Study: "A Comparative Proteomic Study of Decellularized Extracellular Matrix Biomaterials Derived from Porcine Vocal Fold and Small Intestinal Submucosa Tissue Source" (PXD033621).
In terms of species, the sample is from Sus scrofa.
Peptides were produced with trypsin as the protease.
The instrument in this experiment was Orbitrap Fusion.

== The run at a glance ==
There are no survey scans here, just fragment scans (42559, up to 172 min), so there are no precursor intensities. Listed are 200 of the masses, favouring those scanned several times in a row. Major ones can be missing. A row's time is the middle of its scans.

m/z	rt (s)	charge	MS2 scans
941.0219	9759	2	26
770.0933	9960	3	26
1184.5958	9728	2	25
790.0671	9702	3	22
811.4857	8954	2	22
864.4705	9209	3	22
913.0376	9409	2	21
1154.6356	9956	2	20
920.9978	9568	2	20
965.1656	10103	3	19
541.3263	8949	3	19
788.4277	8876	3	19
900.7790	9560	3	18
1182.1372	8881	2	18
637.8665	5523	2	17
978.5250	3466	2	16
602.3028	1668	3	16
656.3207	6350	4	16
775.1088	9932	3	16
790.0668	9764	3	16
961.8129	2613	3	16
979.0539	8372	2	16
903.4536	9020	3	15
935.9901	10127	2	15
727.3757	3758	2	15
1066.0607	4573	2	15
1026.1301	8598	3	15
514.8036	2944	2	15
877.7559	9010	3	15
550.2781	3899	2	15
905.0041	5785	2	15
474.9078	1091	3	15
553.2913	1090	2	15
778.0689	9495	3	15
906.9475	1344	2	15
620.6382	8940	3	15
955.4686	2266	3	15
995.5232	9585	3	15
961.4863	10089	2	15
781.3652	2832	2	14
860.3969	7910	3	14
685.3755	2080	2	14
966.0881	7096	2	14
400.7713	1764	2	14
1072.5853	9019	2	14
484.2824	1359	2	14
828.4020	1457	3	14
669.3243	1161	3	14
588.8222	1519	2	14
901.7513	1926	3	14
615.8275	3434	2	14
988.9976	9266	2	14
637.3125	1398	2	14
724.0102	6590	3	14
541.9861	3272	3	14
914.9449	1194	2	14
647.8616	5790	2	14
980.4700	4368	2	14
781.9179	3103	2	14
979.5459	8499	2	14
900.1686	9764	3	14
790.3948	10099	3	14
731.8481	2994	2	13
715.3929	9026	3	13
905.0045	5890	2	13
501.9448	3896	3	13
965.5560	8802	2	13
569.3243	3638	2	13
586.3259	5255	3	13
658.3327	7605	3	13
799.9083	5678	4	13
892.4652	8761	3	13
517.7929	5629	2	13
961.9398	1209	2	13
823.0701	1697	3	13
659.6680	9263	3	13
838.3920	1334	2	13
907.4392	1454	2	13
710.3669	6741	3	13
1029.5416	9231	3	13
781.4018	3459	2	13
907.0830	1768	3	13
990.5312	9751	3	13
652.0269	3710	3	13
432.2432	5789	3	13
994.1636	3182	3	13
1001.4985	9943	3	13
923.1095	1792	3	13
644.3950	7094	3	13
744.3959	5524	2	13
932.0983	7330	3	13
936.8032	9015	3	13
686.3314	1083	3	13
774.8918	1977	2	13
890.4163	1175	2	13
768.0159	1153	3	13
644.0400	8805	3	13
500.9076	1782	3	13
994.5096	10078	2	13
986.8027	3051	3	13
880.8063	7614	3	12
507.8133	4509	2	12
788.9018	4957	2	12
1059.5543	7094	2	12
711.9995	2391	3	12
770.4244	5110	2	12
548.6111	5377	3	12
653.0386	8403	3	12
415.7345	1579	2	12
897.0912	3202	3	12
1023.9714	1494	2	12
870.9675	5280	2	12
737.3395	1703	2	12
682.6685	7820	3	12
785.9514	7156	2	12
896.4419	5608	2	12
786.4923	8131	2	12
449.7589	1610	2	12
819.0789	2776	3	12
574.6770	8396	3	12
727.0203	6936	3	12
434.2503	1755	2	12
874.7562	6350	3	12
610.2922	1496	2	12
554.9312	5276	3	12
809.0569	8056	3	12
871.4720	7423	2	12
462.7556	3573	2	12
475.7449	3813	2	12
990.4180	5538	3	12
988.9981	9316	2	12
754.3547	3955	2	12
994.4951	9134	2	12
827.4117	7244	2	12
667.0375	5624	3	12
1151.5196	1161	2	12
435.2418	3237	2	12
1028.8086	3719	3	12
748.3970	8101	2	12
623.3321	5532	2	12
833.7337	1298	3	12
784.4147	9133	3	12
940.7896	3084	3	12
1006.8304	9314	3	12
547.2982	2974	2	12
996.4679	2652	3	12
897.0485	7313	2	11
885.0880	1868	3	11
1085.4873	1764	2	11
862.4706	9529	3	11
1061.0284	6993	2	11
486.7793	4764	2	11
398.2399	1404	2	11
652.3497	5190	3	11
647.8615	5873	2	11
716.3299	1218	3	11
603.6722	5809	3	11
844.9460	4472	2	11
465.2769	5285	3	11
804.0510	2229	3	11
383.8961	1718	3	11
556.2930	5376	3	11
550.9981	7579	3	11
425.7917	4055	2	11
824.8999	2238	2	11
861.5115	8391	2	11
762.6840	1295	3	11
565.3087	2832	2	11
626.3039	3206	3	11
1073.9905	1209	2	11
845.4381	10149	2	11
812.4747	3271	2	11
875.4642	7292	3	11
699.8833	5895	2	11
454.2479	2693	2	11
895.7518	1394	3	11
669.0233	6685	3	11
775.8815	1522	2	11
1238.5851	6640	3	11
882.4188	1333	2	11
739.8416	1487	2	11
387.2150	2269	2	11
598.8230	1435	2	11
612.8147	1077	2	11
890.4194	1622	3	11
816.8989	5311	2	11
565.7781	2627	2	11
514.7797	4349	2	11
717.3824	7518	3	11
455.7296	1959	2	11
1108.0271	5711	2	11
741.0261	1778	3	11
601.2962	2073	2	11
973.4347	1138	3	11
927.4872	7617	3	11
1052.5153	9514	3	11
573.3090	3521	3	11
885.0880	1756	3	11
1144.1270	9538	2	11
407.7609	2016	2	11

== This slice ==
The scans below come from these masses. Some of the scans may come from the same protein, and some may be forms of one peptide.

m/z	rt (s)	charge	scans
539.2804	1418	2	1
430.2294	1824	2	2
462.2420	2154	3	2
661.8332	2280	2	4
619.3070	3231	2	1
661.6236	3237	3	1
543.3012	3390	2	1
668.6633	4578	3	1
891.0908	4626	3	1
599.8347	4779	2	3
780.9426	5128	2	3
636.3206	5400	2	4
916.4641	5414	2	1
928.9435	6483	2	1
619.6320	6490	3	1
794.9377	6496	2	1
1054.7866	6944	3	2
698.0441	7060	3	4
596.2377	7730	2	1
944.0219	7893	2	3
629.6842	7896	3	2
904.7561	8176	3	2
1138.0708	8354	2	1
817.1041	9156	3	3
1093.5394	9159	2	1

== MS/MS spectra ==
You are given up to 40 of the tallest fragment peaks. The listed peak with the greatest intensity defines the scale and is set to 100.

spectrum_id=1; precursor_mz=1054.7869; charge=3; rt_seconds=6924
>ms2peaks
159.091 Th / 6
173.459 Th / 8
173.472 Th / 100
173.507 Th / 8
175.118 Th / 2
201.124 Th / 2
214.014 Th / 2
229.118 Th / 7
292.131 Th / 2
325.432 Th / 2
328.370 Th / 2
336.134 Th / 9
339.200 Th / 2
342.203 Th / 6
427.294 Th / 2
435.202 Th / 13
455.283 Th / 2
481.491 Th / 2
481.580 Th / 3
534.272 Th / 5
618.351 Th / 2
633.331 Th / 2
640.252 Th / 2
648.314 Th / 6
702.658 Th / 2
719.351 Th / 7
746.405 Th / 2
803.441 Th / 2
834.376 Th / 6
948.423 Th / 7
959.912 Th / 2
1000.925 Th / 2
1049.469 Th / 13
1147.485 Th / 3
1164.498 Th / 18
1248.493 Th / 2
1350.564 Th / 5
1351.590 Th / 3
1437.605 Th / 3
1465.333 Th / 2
What each peak is: none made
Peptide candidates: unassigned

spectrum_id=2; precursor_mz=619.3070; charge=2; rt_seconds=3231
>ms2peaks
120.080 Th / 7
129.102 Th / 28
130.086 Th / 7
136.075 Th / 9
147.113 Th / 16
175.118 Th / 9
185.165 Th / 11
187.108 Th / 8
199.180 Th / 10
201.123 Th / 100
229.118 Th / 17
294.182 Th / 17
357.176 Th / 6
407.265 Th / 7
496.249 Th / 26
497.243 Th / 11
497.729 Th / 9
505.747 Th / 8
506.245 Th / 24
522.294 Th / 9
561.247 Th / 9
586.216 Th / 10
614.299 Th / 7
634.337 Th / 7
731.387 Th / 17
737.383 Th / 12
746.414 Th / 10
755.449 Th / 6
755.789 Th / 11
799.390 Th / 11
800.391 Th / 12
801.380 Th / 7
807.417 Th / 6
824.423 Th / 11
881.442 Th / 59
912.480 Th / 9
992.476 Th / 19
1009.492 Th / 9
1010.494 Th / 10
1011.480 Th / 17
What each peak is:
mz,ion
147.113,y(1)
294.182,y(2)
407.265,y(3)
522.294,y(4)
737.383,y(6)
824.423,y(7)
881.442,y(8)
1009.492,y(9)
229.118,b(2)
357.176,b(3)
129.102,y(1)-H2O
130.086,y(1)-NH3
992.476,y(9)-NH3
496.249,y(9)-H2O(2+)
201.123,a(2)
120.080,immonium F
1010.494,y(9) 13C
Peptide candidates:
- DIQGSSQDIFK (0.99)

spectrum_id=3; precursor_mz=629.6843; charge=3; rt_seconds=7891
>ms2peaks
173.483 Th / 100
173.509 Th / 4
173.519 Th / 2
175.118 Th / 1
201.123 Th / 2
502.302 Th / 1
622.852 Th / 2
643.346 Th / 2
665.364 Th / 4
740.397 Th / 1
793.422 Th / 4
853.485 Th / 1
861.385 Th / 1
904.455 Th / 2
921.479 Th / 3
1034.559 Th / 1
What each peak is:
mz,ion
175.118,y(1)
502.302,y(4)
665.364,y(5)
793.422,y(6)
921.479,y(7)
1034.559,y(8)
622.852,y(10)(2+)
643.346,b(5)
740.397,b(6)
853.485,b(7)
904.455,y(7)-NH3
Peptide candidates:
- WTELLPLLQQYEVVR (0.99)

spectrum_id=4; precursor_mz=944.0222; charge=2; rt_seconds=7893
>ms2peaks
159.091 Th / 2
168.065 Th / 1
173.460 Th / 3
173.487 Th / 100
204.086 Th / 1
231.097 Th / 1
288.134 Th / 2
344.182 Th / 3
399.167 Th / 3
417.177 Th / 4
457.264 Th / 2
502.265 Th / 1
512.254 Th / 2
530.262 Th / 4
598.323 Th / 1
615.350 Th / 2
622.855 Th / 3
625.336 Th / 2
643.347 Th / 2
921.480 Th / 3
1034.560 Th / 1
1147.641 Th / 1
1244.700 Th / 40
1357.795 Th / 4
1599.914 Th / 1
The same neutral mass as scan 3, in a different charge state and at about the same time. Recurring here: that scan's b(5), y(7), y(8) and y(10)(2+).
What each peak is:
mz,ion
921.480,y(7)
1034.560,y(8)
1147.641,y(9)
1244.700,y(10)
622.855,y(10)(2+)
1357.795,y(11)
1599.914,y(13)
288.134,b(2)
417.177,b(3)
530.262,b(4)
643.347,b(5)
399.167,b(3)-H2O
512.254,b(4)-H2O
625.336,b(5)-H2O
502.265,a(4)
615.350,a(5)
344.182,internal-TEL
457.264,internal-TELL
159.091,immonium W
Peptide candidates:
- WTELLPLLQQYEVVR (0.99)

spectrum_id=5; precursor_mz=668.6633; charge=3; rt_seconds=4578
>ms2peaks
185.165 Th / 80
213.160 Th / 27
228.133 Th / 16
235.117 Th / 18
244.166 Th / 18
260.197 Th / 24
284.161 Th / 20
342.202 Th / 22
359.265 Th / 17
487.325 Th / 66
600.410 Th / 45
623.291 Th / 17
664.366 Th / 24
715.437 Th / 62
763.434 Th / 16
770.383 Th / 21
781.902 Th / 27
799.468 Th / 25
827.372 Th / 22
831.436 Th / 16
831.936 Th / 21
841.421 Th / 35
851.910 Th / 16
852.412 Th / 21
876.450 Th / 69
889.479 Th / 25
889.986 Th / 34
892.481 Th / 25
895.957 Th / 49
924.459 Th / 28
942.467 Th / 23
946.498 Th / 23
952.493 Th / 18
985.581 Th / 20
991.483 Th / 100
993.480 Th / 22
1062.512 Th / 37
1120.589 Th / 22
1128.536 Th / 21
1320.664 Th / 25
What each peak is:
mz,ion
260.197,y(2)
359.265,y(3)
487.325,y(5)
244.166,y(5)(2+)
600.410,y(6)
715.437,y(7)
876.450,y(8)
991.483,y(9)
1062.512,y(10)
851.910,y(16)(2+)
770.383,b(7)
841.421,b(8)
942.467,b(9)
1128.536,b(11)
284.161,b(3)-H2O
924.459,b(9)-H2O
185.165,internal-VL-CO
213.160,internal-VL
228.133,internal-GAV
235.117,internal-PH
852.412,y(16)(2+) 13C
Peptide candidates:
- STIPHAYATADC[Carboxymethyl]DLGAVLK (0.99)

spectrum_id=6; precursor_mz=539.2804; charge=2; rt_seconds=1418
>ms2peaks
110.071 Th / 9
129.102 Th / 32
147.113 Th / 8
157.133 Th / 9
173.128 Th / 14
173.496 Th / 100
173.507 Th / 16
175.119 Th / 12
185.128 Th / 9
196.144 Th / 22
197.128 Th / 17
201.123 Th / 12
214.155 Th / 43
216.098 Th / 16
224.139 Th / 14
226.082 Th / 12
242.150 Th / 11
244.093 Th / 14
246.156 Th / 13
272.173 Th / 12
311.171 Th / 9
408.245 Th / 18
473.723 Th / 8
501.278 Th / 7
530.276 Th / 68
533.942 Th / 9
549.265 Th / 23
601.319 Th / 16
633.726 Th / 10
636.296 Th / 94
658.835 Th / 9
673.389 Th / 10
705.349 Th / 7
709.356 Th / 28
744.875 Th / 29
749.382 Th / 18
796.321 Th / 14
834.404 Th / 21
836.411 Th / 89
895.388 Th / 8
What each peak is:
mz,ion
175.119,y(1)
246.156,y(2)
549.265,y(5)
636.296,y(6)
749.382,y(7)
836.411,y(8)
242.150,b(2)
224.139,b(2)-H2O
311.171,b(3)-H2O
214.155,a(2)
530.276,parent-H2O(2+)
173.128,internal-IS-CO
201.123,internal-IS
Peptide candidates:
- QISISSSEAR (0.99)

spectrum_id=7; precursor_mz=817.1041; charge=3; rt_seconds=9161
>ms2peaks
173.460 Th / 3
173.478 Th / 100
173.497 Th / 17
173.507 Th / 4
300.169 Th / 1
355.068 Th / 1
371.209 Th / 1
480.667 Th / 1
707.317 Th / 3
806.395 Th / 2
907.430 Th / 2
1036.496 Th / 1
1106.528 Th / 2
What each peak is:
mz,ion
707.317,y(7)
806.395,y(8)
907.430,y(9)
1106.528,y(11)
300.169,b(2)
371.209,b(3)
Peptide candidates:
- LWAYLTIQQLLAQTVSASDAEK (0.90)

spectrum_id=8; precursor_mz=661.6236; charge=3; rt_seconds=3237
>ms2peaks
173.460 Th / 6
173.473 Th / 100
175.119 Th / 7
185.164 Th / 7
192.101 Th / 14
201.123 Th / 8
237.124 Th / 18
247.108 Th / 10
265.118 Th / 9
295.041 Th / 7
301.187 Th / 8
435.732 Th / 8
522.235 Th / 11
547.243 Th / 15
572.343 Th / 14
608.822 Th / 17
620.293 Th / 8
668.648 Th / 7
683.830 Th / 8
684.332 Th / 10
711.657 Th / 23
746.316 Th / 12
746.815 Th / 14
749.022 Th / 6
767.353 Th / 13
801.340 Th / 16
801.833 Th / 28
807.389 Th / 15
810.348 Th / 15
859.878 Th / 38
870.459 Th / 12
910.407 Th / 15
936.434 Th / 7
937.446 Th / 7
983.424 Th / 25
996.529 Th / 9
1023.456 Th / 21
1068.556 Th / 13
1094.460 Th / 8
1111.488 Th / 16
What each peak is:
mz,ion
175.119,y(1)
522.235,y(4)
807.389,y(6)
936.434,y(7)
1023.456,y(8)
746.316,y(12)(2+)
810.348,y(13)(2+)
859.878,y(14)(2+)
910.407,y(15)(2+)
265.118,b(2)
801.340,y(13)-H2O(2+)
801.833,y(13)-NH3(2+)
247.108,b(2)-H2O
237.124,a(2)
746.815,y(12)(2+) 13C
Peptide candidates:
- YTVQDESHSEWVSC[Carboxymethyl]VR (0.99)

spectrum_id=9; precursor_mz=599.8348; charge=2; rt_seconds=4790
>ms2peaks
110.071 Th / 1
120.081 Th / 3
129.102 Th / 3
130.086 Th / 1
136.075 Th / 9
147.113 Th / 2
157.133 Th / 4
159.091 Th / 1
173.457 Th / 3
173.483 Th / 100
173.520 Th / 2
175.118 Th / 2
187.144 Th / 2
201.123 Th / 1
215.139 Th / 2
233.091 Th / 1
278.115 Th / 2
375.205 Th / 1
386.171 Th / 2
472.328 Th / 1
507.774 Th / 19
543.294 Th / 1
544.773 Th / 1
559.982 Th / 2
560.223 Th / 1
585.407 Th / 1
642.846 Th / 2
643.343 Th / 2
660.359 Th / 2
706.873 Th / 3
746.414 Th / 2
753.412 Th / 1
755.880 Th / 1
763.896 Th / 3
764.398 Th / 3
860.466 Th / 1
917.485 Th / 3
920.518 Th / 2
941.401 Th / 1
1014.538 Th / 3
What each peak is:
mz,ion
175.118,y(1)
472.328,y(4)
585.407,y(5)
746.414,y(6)
860.466,y(7)
917.485,y(8)
1014.538,y(9)
507.774,y(9)(2+)
543.294,y(10)(2+)
157.133,a(2)
Peptide candidates:
- LAPGNC[Carboxymethyl]LAILR (0.99)

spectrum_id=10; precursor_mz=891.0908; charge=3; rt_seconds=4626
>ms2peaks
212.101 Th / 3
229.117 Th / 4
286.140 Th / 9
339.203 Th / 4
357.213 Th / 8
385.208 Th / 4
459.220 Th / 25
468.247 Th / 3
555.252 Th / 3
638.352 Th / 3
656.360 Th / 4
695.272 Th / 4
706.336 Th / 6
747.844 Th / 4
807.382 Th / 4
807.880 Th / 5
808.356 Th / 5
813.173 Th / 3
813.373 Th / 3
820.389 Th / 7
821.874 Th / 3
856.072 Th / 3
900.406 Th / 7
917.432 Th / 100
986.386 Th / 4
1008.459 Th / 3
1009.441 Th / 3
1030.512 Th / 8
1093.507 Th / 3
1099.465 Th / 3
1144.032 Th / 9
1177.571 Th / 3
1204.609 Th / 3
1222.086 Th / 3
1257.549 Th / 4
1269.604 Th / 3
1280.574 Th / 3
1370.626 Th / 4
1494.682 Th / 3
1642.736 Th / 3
What each peak is:
mz,ion
706.336,y(6)
820.389,y(7)
917.432,y(8)
459.220,y(8)(2+)
1030.512,y(9)
1177.571,y(10)
1008.459,y(16)(2+)
1093.507,y(18)(2+)
1144.032,y(19)(2+)
1222.086,y(21)(2+)
229.117,b(2)
286.140,b(3)
385.208,b(4)
656.360,b(7)
1204.609,b(11)
1494.682,b(13)
747.844,b(13)(2+)
900.406,y(8)-NH3
468.247,b(5)-H2O
638.352,b(7)-H2O
357.213,a(4)
212.101,internal-PN
555.252,internal-PNSQQ
Peptide candidates:
- LDGVTGLYQKEC[Carboxymethyl]EFIPNSQQSEK (0.99)

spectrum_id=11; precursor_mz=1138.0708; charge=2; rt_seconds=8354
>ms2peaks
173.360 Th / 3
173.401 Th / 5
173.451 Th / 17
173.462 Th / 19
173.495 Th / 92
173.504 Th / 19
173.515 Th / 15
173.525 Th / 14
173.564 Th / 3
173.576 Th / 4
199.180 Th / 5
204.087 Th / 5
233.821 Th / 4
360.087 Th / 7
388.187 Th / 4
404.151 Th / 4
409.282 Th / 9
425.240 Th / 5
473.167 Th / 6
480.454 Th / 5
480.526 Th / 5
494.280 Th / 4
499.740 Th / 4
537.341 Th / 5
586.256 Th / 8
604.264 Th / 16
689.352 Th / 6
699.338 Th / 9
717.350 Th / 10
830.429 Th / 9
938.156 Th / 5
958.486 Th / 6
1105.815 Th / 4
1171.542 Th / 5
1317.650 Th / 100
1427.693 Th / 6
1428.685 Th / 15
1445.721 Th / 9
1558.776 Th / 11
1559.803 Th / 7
What each peak is:
mz,ion
1317.650,y(11)
1445.721,y(12)
1558.776,y(13)
388.187,b(3)
604.264,b(5)
717.350,b(6)
830.429,b(7)
958.486,b(8)
1427.693,y(12)-H2O
1428.685,y(12)-NH3
586.256,b(5)-H2O
699.338,b(6)-H2O
199.180,a(2)
689.352,a(6)
404.151,internal-LC[Carboxymethyl]E
Peptide candidates:
- LLC[Carboxymethyl]ESLLQPGC[Carboxymethyl]QLESLWVK (0.90)

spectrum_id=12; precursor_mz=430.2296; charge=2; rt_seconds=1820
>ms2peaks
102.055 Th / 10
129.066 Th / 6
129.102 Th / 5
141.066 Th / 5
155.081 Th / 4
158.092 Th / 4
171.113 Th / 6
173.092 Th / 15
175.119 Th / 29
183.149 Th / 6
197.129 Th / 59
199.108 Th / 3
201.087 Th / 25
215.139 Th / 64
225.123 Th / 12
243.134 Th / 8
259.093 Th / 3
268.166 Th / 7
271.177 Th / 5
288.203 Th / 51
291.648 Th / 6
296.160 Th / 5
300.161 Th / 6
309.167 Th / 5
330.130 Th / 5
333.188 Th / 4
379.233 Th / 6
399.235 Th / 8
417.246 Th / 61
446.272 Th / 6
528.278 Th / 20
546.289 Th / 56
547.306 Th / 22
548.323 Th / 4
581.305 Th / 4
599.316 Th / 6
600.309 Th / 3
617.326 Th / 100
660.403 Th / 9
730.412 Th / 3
What each peak is:
mz,ion
175.119,y(1)
288.203,y(2)
417.246,y(3)
546.289,y(4)
617.326,y(5)
309.167,y(5)(2+)
730.412,y(6)
243.134,b(2)
158.092,y(1)-NH3
271.177,y(2)-NH3
399.235,y(3)-H2O
528.278,y(4)-H2O
599.316,y(5)-H2O
300.161,y(5)-H2O(2+)
225.123,b(2)-H2O
296.160,b(3)-H2O
102.055,a(1)
215.139,a(2)
173.092,internal-AE-CO
201.087,internal-AE
259.093,internal-EE
330.130,internal-AEE
Peptide candidates:
- ELAEELR (0.90)
- ELAEEIR (0.05)

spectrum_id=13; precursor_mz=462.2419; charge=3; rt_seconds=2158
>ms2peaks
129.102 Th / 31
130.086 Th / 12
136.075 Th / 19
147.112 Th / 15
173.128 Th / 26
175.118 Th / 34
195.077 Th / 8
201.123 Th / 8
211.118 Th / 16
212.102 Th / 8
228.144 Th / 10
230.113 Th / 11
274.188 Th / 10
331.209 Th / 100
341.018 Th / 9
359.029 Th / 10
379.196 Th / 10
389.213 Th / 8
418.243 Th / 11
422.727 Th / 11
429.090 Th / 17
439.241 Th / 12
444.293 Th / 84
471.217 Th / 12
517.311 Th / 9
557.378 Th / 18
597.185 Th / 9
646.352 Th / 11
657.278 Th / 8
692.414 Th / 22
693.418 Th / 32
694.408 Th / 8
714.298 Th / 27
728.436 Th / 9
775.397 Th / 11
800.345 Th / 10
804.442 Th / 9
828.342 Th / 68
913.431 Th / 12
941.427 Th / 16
What each peak is:
mz,ion
175.118,y(1)
274.188,y(2)
331.209,y(3)
444.293,y(4)
557.378,y(5)
728.436,y(7)
228.144,b(2)
439.241,b(4)
657.278,b(6)
714.298,b(7)
828.342,b(8)
941.427,b(9)
471.217,b(9)(2+)
211.118,b(2)-NH3
800.345,a(8)
913.431,a(9)
212.102,internal-PN
Peptide candidates:
- ARPNC[Carboxymethyl]GGNLLGVR (0.99)

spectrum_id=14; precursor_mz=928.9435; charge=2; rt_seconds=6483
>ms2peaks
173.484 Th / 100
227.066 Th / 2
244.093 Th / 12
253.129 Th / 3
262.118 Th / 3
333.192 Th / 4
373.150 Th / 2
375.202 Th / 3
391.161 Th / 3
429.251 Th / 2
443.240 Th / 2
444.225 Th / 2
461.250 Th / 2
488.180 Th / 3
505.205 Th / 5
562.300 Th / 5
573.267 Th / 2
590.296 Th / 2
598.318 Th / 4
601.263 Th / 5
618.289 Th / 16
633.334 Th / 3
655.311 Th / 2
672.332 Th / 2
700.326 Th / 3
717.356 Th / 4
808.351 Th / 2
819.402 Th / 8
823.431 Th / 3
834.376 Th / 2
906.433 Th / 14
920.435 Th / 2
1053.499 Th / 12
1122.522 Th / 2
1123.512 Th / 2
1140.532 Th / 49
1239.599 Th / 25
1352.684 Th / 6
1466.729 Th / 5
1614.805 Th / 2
What each peak is:
mz,ion
333.192,y(2)
461.250,y(3)
562.300,y(4)
633.334,y(5)
819.402,y(7)
906.433,y(8)
1053.499,y(9)
1140.532,y(10)
1239.599,y(11)
1352.684,y(12)
1466.729,y(13)
244.093,b(2)
391.161,b(3)
505.205,b(4)
618.289,b(5)
717.356,b(6)
443.240,y(3)-H2O
444.225,y(3)-NH3
1122.522,y(10)-H2O
1123.512,y(10)-NH3
227.066,b(2)-NH3
373.150,b(3)-H2O
488.180,b(4)-NH3
601.263,b(5)-NH3
700.326,b(6)-NH3
590.296,a(5)
920.435,parent-NH3(2+)
262.118,internal-FN
375.202,internal-FNL
Peptide candidates:
- DQFNLVSFSGEATQWK (0.99)

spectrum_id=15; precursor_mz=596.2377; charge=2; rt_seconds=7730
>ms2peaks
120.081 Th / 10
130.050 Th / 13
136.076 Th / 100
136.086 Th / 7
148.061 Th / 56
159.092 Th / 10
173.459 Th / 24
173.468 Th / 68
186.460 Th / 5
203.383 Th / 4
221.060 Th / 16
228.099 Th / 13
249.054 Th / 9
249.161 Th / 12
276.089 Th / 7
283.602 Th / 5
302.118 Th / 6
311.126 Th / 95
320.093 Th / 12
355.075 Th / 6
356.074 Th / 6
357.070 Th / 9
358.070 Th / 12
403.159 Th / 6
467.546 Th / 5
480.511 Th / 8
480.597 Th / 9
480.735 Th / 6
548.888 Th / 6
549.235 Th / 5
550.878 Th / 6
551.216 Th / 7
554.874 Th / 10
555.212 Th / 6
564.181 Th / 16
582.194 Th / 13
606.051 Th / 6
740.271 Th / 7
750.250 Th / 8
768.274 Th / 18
What each peak is:
mz,ion
148.061,y(1)
311.126,y(2)
249.054,b(2)
320.093,b(3)
582.194,b(5)
768.274,b(6)
130.050,y(1)-H2O
564.181,b(5)-H2O
750.250,b(6)-H2O
221.060,a(2)
740.271,a(6)
302.118,internal-DW
120.081,immonium F
136.076,immonium Y
159.092,immonium W
Peptide candidates:
- SC[Carboxymethyl]AFDWIYE (0.99)

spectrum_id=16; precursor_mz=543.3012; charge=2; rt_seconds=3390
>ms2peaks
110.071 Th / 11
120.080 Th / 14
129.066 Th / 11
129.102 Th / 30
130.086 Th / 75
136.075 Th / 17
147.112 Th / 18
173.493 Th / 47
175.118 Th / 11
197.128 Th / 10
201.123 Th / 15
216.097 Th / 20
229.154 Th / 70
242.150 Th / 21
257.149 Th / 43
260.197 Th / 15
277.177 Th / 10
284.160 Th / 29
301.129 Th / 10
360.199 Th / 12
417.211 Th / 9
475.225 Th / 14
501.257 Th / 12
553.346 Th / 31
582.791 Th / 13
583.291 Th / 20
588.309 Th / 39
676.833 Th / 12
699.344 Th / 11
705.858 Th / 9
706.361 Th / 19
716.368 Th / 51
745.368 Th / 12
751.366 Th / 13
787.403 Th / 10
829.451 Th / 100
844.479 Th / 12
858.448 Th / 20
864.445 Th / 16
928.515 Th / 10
What each peak is: none made
Peptide candidates: no peptide assigned

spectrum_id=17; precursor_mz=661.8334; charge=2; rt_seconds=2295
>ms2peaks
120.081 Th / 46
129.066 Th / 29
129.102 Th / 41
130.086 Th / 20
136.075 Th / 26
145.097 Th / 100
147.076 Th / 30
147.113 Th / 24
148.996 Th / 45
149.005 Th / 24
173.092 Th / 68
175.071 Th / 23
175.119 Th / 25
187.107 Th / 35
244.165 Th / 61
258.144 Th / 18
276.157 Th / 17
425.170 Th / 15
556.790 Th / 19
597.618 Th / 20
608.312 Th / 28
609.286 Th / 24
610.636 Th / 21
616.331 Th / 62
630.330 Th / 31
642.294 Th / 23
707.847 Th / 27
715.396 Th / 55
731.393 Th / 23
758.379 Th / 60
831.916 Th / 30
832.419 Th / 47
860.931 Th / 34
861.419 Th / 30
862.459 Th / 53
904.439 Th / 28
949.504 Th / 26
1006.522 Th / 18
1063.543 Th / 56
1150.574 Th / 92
What each peak is:
mz,ion
147.113,y(1)
244.165,y(2)
616.331,y(6)
715.396,y(7)
862.459,y(8)
949.504,y(9)
1006.522,y(10)
1063.543,y(11)
1150.574,y(12)
173.092,b(2)
129.102,y(1)-H2O
130.086,y(1)-NH3
145.097,a(2)
258.144,internal-VAS
120.081,immonium F
Peptide candidates:
- TASGGSFVASDVPK (0.99)

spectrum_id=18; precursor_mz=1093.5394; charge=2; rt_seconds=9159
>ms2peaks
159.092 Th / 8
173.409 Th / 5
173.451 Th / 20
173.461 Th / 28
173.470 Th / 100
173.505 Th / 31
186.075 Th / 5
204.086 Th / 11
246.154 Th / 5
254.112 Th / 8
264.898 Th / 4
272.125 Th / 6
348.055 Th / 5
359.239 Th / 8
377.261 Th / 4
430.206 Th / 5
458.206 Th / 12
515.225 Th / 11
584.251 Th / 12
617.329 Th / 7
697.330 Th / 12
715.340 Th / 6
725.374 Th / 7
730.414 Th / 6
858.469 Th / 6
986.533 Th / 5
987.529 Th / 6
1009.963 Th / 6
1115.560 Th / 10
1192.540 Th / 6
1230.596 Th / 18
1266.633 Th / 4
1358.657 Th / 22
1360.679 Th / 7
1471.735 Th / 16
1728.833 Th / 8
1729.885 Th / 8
What each peak is:
mz,ion
246.154,y(2)
359.239,y(3)
617.329,y(5)
730.414,y(6)
858.469,y(7)
986.533,y(8)
1115.560,y(9)
1230.596,y(10)
1358.657,y(11)
1471.735,y(12)
272.125,b(3)
458.206,b(4)
515.225,b(5)
715.340,b(7)
254.112,b(3)-H2O
584.251,b(6)-H2O
697.330,b(7)-H2O
430.206,a(4)
159.092,immonium W
987.529,y(8) 13C
Peptide candidates:
- [Acetyl]-ATGWGSLLQDEQQLEELAR (0.99)

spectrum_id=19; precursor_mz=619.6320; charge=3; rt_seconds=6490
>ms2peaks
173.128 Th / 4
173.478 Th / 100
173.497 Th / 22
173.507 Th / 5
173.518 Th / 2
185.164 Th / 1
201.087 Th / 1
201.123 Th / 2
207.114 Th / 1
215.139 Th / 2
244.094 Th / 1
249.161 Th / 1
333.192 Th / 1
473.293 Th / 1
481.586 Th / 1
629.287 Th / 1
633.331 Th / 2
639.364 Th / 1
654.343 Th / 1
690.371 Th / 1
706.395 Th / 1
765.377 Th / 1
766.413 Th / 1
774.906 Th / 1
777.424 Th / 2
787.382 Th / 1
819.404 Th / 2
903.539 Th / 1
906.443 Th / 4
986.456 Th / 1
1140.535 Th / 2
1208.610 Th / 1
The same neutral mass as scan 14, at another charge and at about the same time. Shared peaks include that scan's b(2), y(2), y(5), y(7), y(8) and y(10).
What each peak is:
mz,ion
333.192,y(2)
633.331,y(5)
819.404,y(7)
906.443,y(8)
1140.535,y(10)
244.094,b(2)
Peptide candidates:
- DQFNLVSFSGEATQWK (0.90)

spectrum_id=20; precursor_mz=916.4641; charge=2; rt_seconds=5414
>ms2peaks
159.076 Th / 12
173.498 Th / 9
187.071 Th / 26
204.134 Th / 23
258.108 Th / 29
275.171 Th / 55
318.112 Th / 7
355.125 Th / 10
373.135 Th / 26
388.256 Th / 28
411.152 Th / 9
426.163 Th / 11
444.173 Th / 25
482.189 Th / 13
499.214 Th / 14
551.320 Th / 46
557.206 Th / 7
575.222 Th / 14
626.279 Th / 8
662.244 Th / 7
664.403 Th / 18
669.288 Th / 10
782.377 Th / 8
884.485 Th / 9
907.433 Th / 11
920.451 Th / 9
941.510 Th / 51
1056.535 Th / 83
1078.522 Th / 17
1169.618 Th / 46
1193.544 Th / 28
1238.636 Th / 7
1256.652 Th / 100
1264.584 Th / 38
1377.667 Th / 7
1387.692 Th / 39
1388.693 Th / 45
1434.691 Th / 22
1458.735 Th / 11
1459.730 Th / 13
What each peak is:
mz,ion
920.451,y(7)
1078.522,y(9)
1193.544,y(10)
1264.584,y(11)
1377.667,y(12)
1434.691,y(13)
551.320,b(6)-NH3
Peptide candidates:
- VLGQGLADSAC[Carboxymethyl]QLETLR (0.90)
Probable second peptide in the scan: GEADAMSLDGGYIYIAGK, charge 2, m/z 915.93; its peaks: b(2) 187.071, y(2) 204.134, b(3) 258.108, y(3) 275.171, b(4) 373.135, y(4) 388.256, b(5) 444.173, b(7) 662.244, y(6) 664.403, y(8) 884.485, y(9) 941.510, y(10) 1056.535, y(11) 1169.618, y(12) 1256.652, y(13) 1387.692, y(14) 1458.735

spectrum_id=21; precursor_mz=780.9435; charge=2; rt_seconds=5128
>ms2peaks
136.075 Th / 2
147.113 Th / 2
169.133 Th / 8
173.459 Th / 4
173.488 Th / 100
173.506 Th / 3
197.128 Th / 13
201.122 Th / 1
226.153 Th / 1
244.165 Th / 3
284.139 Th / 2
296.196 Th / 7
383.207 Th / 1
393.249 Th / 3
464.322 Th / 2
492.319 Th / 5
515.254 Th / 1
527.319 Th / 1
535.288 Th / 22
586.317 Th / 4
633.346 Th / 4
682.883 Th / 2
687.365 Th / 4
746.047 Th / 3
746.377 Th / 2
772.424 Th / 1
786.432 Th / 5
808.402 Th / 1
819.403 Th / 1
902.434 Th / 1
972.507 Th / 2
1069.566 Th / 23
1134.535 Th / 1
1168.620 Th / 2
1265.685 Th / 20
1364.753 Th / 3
What each peak is:
mz,ion
147.113,y(1)
244.165,y(2)
586.317,y(6)
687.365,y(7)
786.432,y(8)
972.507,y(9)
1069.566,y(10)
535.288,y(10)(2+)
1265.685,y(12)
633.346,y(12)(2+)
1364.753,y(13)
682.883,y(13)(2+)
197.128,b(2)
296.196,b(3)
393.249,b(4)
492.319,b(5)
226.153,y(2)-H2O
169.133,a(2)
464.322,a(5)
772.424,parent-NH3(2+)
201.122,internal-VT
284.139,internal-PW
383.207,internal-VPW
Peptide candidates:
- VPVPVPWVTPSSAPK (0.99)

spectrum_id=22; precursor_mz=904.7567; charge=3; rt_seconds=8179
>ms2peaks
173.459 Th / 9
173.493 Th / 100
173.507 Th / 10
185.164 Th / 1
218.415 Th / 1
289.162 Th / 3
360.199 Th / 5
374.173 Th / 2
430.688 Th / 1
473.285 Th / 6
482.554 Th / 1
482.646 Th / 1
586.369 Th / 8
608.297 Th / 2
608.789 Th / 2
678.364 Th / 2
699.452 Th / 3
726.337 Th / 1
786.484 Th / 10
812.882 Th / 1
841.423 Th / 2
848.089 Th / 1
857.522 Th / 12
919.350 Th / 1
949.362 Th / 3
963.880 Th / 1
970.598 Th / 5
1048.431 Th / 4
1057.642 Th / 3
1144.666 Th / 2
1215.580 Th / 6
What each peak is:
mz,ion
289.162,y(2)
360.199,y(3)
473.285,y(4)
586.369,y(5)
699.452,y(6)
786.484,y(7)
857.522,y(8)
970.598,y(9)
1057.642,y(10)
1144.666,y(11)
374.173,b(3)
949.362,b(8)
1048.431,b(9)
185.164,a(2)
Peptide candidates:
- VLC[Carboxymethyl]LGDC[Carboxymethyl]EVTNSGC[Carboxymethyl]SSLASLLLANR (0.99)

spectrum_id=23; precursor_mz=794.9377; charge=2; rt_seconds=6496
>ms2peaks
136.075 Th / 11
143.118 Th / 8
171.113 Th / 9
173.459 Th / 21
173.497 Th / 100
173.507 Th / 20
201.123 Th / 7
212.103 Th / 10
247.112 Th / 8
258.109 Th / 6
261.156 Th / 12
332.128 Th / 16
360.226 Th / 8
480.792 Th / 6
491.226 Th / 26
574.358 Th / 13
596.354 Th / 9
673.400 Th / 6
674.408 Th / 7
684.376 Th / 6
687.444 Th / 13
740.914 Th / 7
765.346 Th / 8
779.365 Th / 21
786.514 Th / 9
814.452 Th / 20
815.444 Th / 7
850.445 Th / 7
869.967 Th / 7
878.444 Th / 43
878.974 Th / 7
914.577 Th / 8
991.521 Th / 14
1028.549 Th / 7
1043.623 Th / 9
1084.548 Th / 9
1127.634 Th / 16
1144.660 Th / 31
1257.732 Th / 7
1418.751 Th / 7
What each peak is:
mz,ion
261.156,y(2)
360.226,y(3)
574.358,y(5)
687.444,y(6)
786.514,y(7)
914.577,y(8)
1043.623,y(9)
1144.660,y(10)
1257.732,y(11)
1418.751,y(12)
171.113,b(2)
332.128,b(3)
1127.634,y(10)-NH3
143.118,a(2)
Peptide candidates:
- VAC[Carboxymethyl]ITEQVLTLVNK (0.99)

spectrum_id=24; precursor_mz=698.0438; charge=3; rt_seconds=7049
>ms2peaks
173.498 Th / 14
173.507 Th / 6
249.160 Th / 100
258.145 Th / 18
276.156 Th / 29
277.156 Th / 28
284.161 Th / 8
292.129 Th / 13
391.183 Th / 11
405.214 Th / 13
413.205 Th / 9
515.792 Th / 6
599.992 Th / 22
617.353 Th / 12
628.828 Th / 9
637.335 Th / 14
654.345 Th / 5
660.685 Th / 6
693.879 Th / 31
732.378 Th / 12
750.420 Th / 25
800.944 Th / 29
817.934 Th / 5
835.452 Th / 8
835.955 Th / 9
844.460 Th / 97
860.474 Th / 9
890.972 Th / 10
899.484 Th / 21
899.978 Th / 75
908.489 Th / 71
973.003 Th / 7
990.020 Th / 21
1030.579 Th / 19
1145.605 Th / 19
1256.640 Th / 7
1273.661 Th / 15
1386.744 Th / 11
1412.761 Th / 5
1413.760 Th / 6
What each peak is:
mz,ion
276.156,y(2)
391.183,y(3)
617.353,y(5)
732.378,y(6)
860.474,y(7)
1030.579,y(9)
515.792,y(9)(2+)
1145.605,y(10)
1273.661,y(11)
637.335,y(11)(2+)
1386.744,y(12)
693.879,y(12)(2+)
750.420,y(13)(2+)
800.944,y(14)(2+)
844.460,y(15)(2+)
908.489,y(16)(2+)
990.020,y(17)(2+)
277.156,b(2)
405.214,b(3)
258.145,y(2)-H2O
1256.640,y(11)-NH3
628.828,y(11)-NH3(2+)
835.452,y(15)-H2O(2+)
899.484,y(16)-H2O(2+)
899.978,b(16)-H2O(2+)
249.160,a(2)
292.129,internal-YQ
835.955,y(15)-H2O(2+) 13C
Peptide candidates:
- LYQSTLLQDGLKDLLDEK (0.99)

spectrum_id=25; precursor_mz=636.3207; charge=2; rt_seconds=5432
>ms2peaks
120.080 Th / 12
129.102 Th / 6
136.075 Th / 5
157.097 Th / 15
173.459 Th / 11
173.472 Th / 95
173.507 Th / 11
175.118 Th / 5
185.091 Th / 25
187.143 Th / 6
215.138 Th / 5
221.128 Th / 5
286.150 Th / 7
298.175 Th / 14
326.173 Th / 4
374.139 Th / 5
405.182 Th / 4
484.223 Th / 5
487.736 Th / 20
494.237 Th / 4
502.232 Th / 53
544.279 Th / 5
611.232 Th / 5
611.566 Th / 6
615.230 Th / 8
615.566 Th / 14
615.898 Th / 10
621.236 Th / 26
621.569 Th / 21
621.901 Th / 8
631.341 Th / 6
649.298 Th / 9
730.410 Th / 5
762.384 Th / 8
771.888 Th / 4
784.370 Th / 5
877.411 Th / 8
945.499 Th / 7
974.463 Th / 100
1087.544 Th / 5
What each peak is:
mz,ion
405.182,y(3)
502.232,y(4)
649.298,y(5)
762.384,y(6)
877.411,y(7)
974.463,y(8)
487.736,y(8)(2+)
1087.544,y(9)
544.279,y(9)(2+)
185.091,b(2)
298.175,b(3)
129.102,y(1)-H2O
484.223,y(4)-H2O
157.097,a(2)
326.173,internal-IPD
120.080,immonium F
Peptide candidates:
- SPIPDLFPPC[Carboxymethyl]K (0.99)

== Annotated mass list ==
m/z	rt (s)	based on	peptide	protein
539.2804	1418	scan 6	QISISSSEAR	Laminin subunit alpha-2 (A0A8D1EP26)
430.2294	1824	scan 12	ELAEELR	KLHL41
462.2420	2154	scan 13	ARPNC[Carboxymethyl]GGNLLGVR	ACAN
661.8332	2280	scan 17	TASGGSFVASDVPK	CLCA1
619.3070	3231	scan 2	DIQGSSQDIFK	CDH13
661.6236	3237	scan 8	YTVQDESHSEWVSC[Carboxymethyl]VR	RACK1
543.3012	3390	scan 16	unassigned	-
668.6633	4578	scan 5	STIPHAYATADC[Carboxymethyl]DLGAVLK	Dihydrolipoamide acetyltransferase component of pyruvate dehydrogenase complex (A0A8D1H897)
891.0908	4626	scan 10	LDGVTGLYQKEC[Carboxymethyl]EFIPNSQQSEK	a variant or close relative of CLCA1
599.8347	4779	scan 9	LAPGNC[Carboxymethyl]LAILR	KLHL41
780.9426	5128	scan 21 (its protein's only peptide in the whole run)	VPVPVPWVTPSSAPK	Junctional sarcoplasmic reticulum protein 1 (A0A8D0IZW3) (rests on one peptide)
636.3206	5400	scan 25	SPIPDLFPPC[Carboxymethyl]K	CLCA1
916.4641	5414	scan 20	VLGQGLADSAC[Carboxymethyl]QLETLR	RNH1
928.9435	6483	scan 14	DQFNLVSFSGEATQWK	a variant or close relative of ITIH4
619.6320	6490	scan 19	DQFNLVSFSGEATQWK	a variant or close relative of ITIH4
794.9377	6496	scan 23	VAC[Carboxymethyl]ITEQVLTLVNK	RPN1
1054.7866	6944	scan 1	unassigned	-
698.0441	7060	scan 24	LYQSTLLQDGLKDLLDEK	KLHL41
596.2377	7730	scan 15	SC[Carboxymethyl]AFDWIYE	NME2
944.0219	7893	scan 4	WTELLPLLQQYEVVR	RNH1
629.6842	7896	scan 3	WTELLPLLQQYEVVR	RNH1
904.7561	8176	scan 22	VLC[Carboxymethyl]LGDC[Carboxymethyl]EVTNSGC[Carboxymethyl]SSLASLLLANR	RNH1
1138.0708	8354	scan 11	LLC[Carboxymethyl]ESLLQPGC[Carboxymethyl]QLESLWVK	RNH1
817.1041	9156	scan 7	LWAYLTIQQLLAQTVSASDAEK	ITIH4
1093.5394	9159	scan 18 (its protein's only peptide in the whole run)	[Acetyl]-ATGWGSLLQDEQQLEELAR	Glutathione synthetase (A0A4X1T8D9) (rests on one peptide)

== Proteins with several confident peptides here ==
- Scans 3, 4, 11, 20 and 22: 4 peptides of Ribonuclease inhibitor (RNH1, P10775). These scans cover residues 15-29, 184-200, 298-316 and 369-393 of its 456 residues.
- Scans 7, 14 and 19: 2 peptides of Inter-alpha-trypsin inhibitor heavy chain H4 (ITIH4, P79263) or of its close relatives.
- Scans 9, 12 and 24: 3 peptides of BBSome complex member BBS5 (KLHL41, A0A8D0JKT1). These scans cover residues 348-372 and 472-482 of its 948 residues.
- Scans 10, 17 and 25: 3 peptides of Calcium-activated chloride channel regulator 1 (CLCA1, Q9TUB5) or of its close relatives.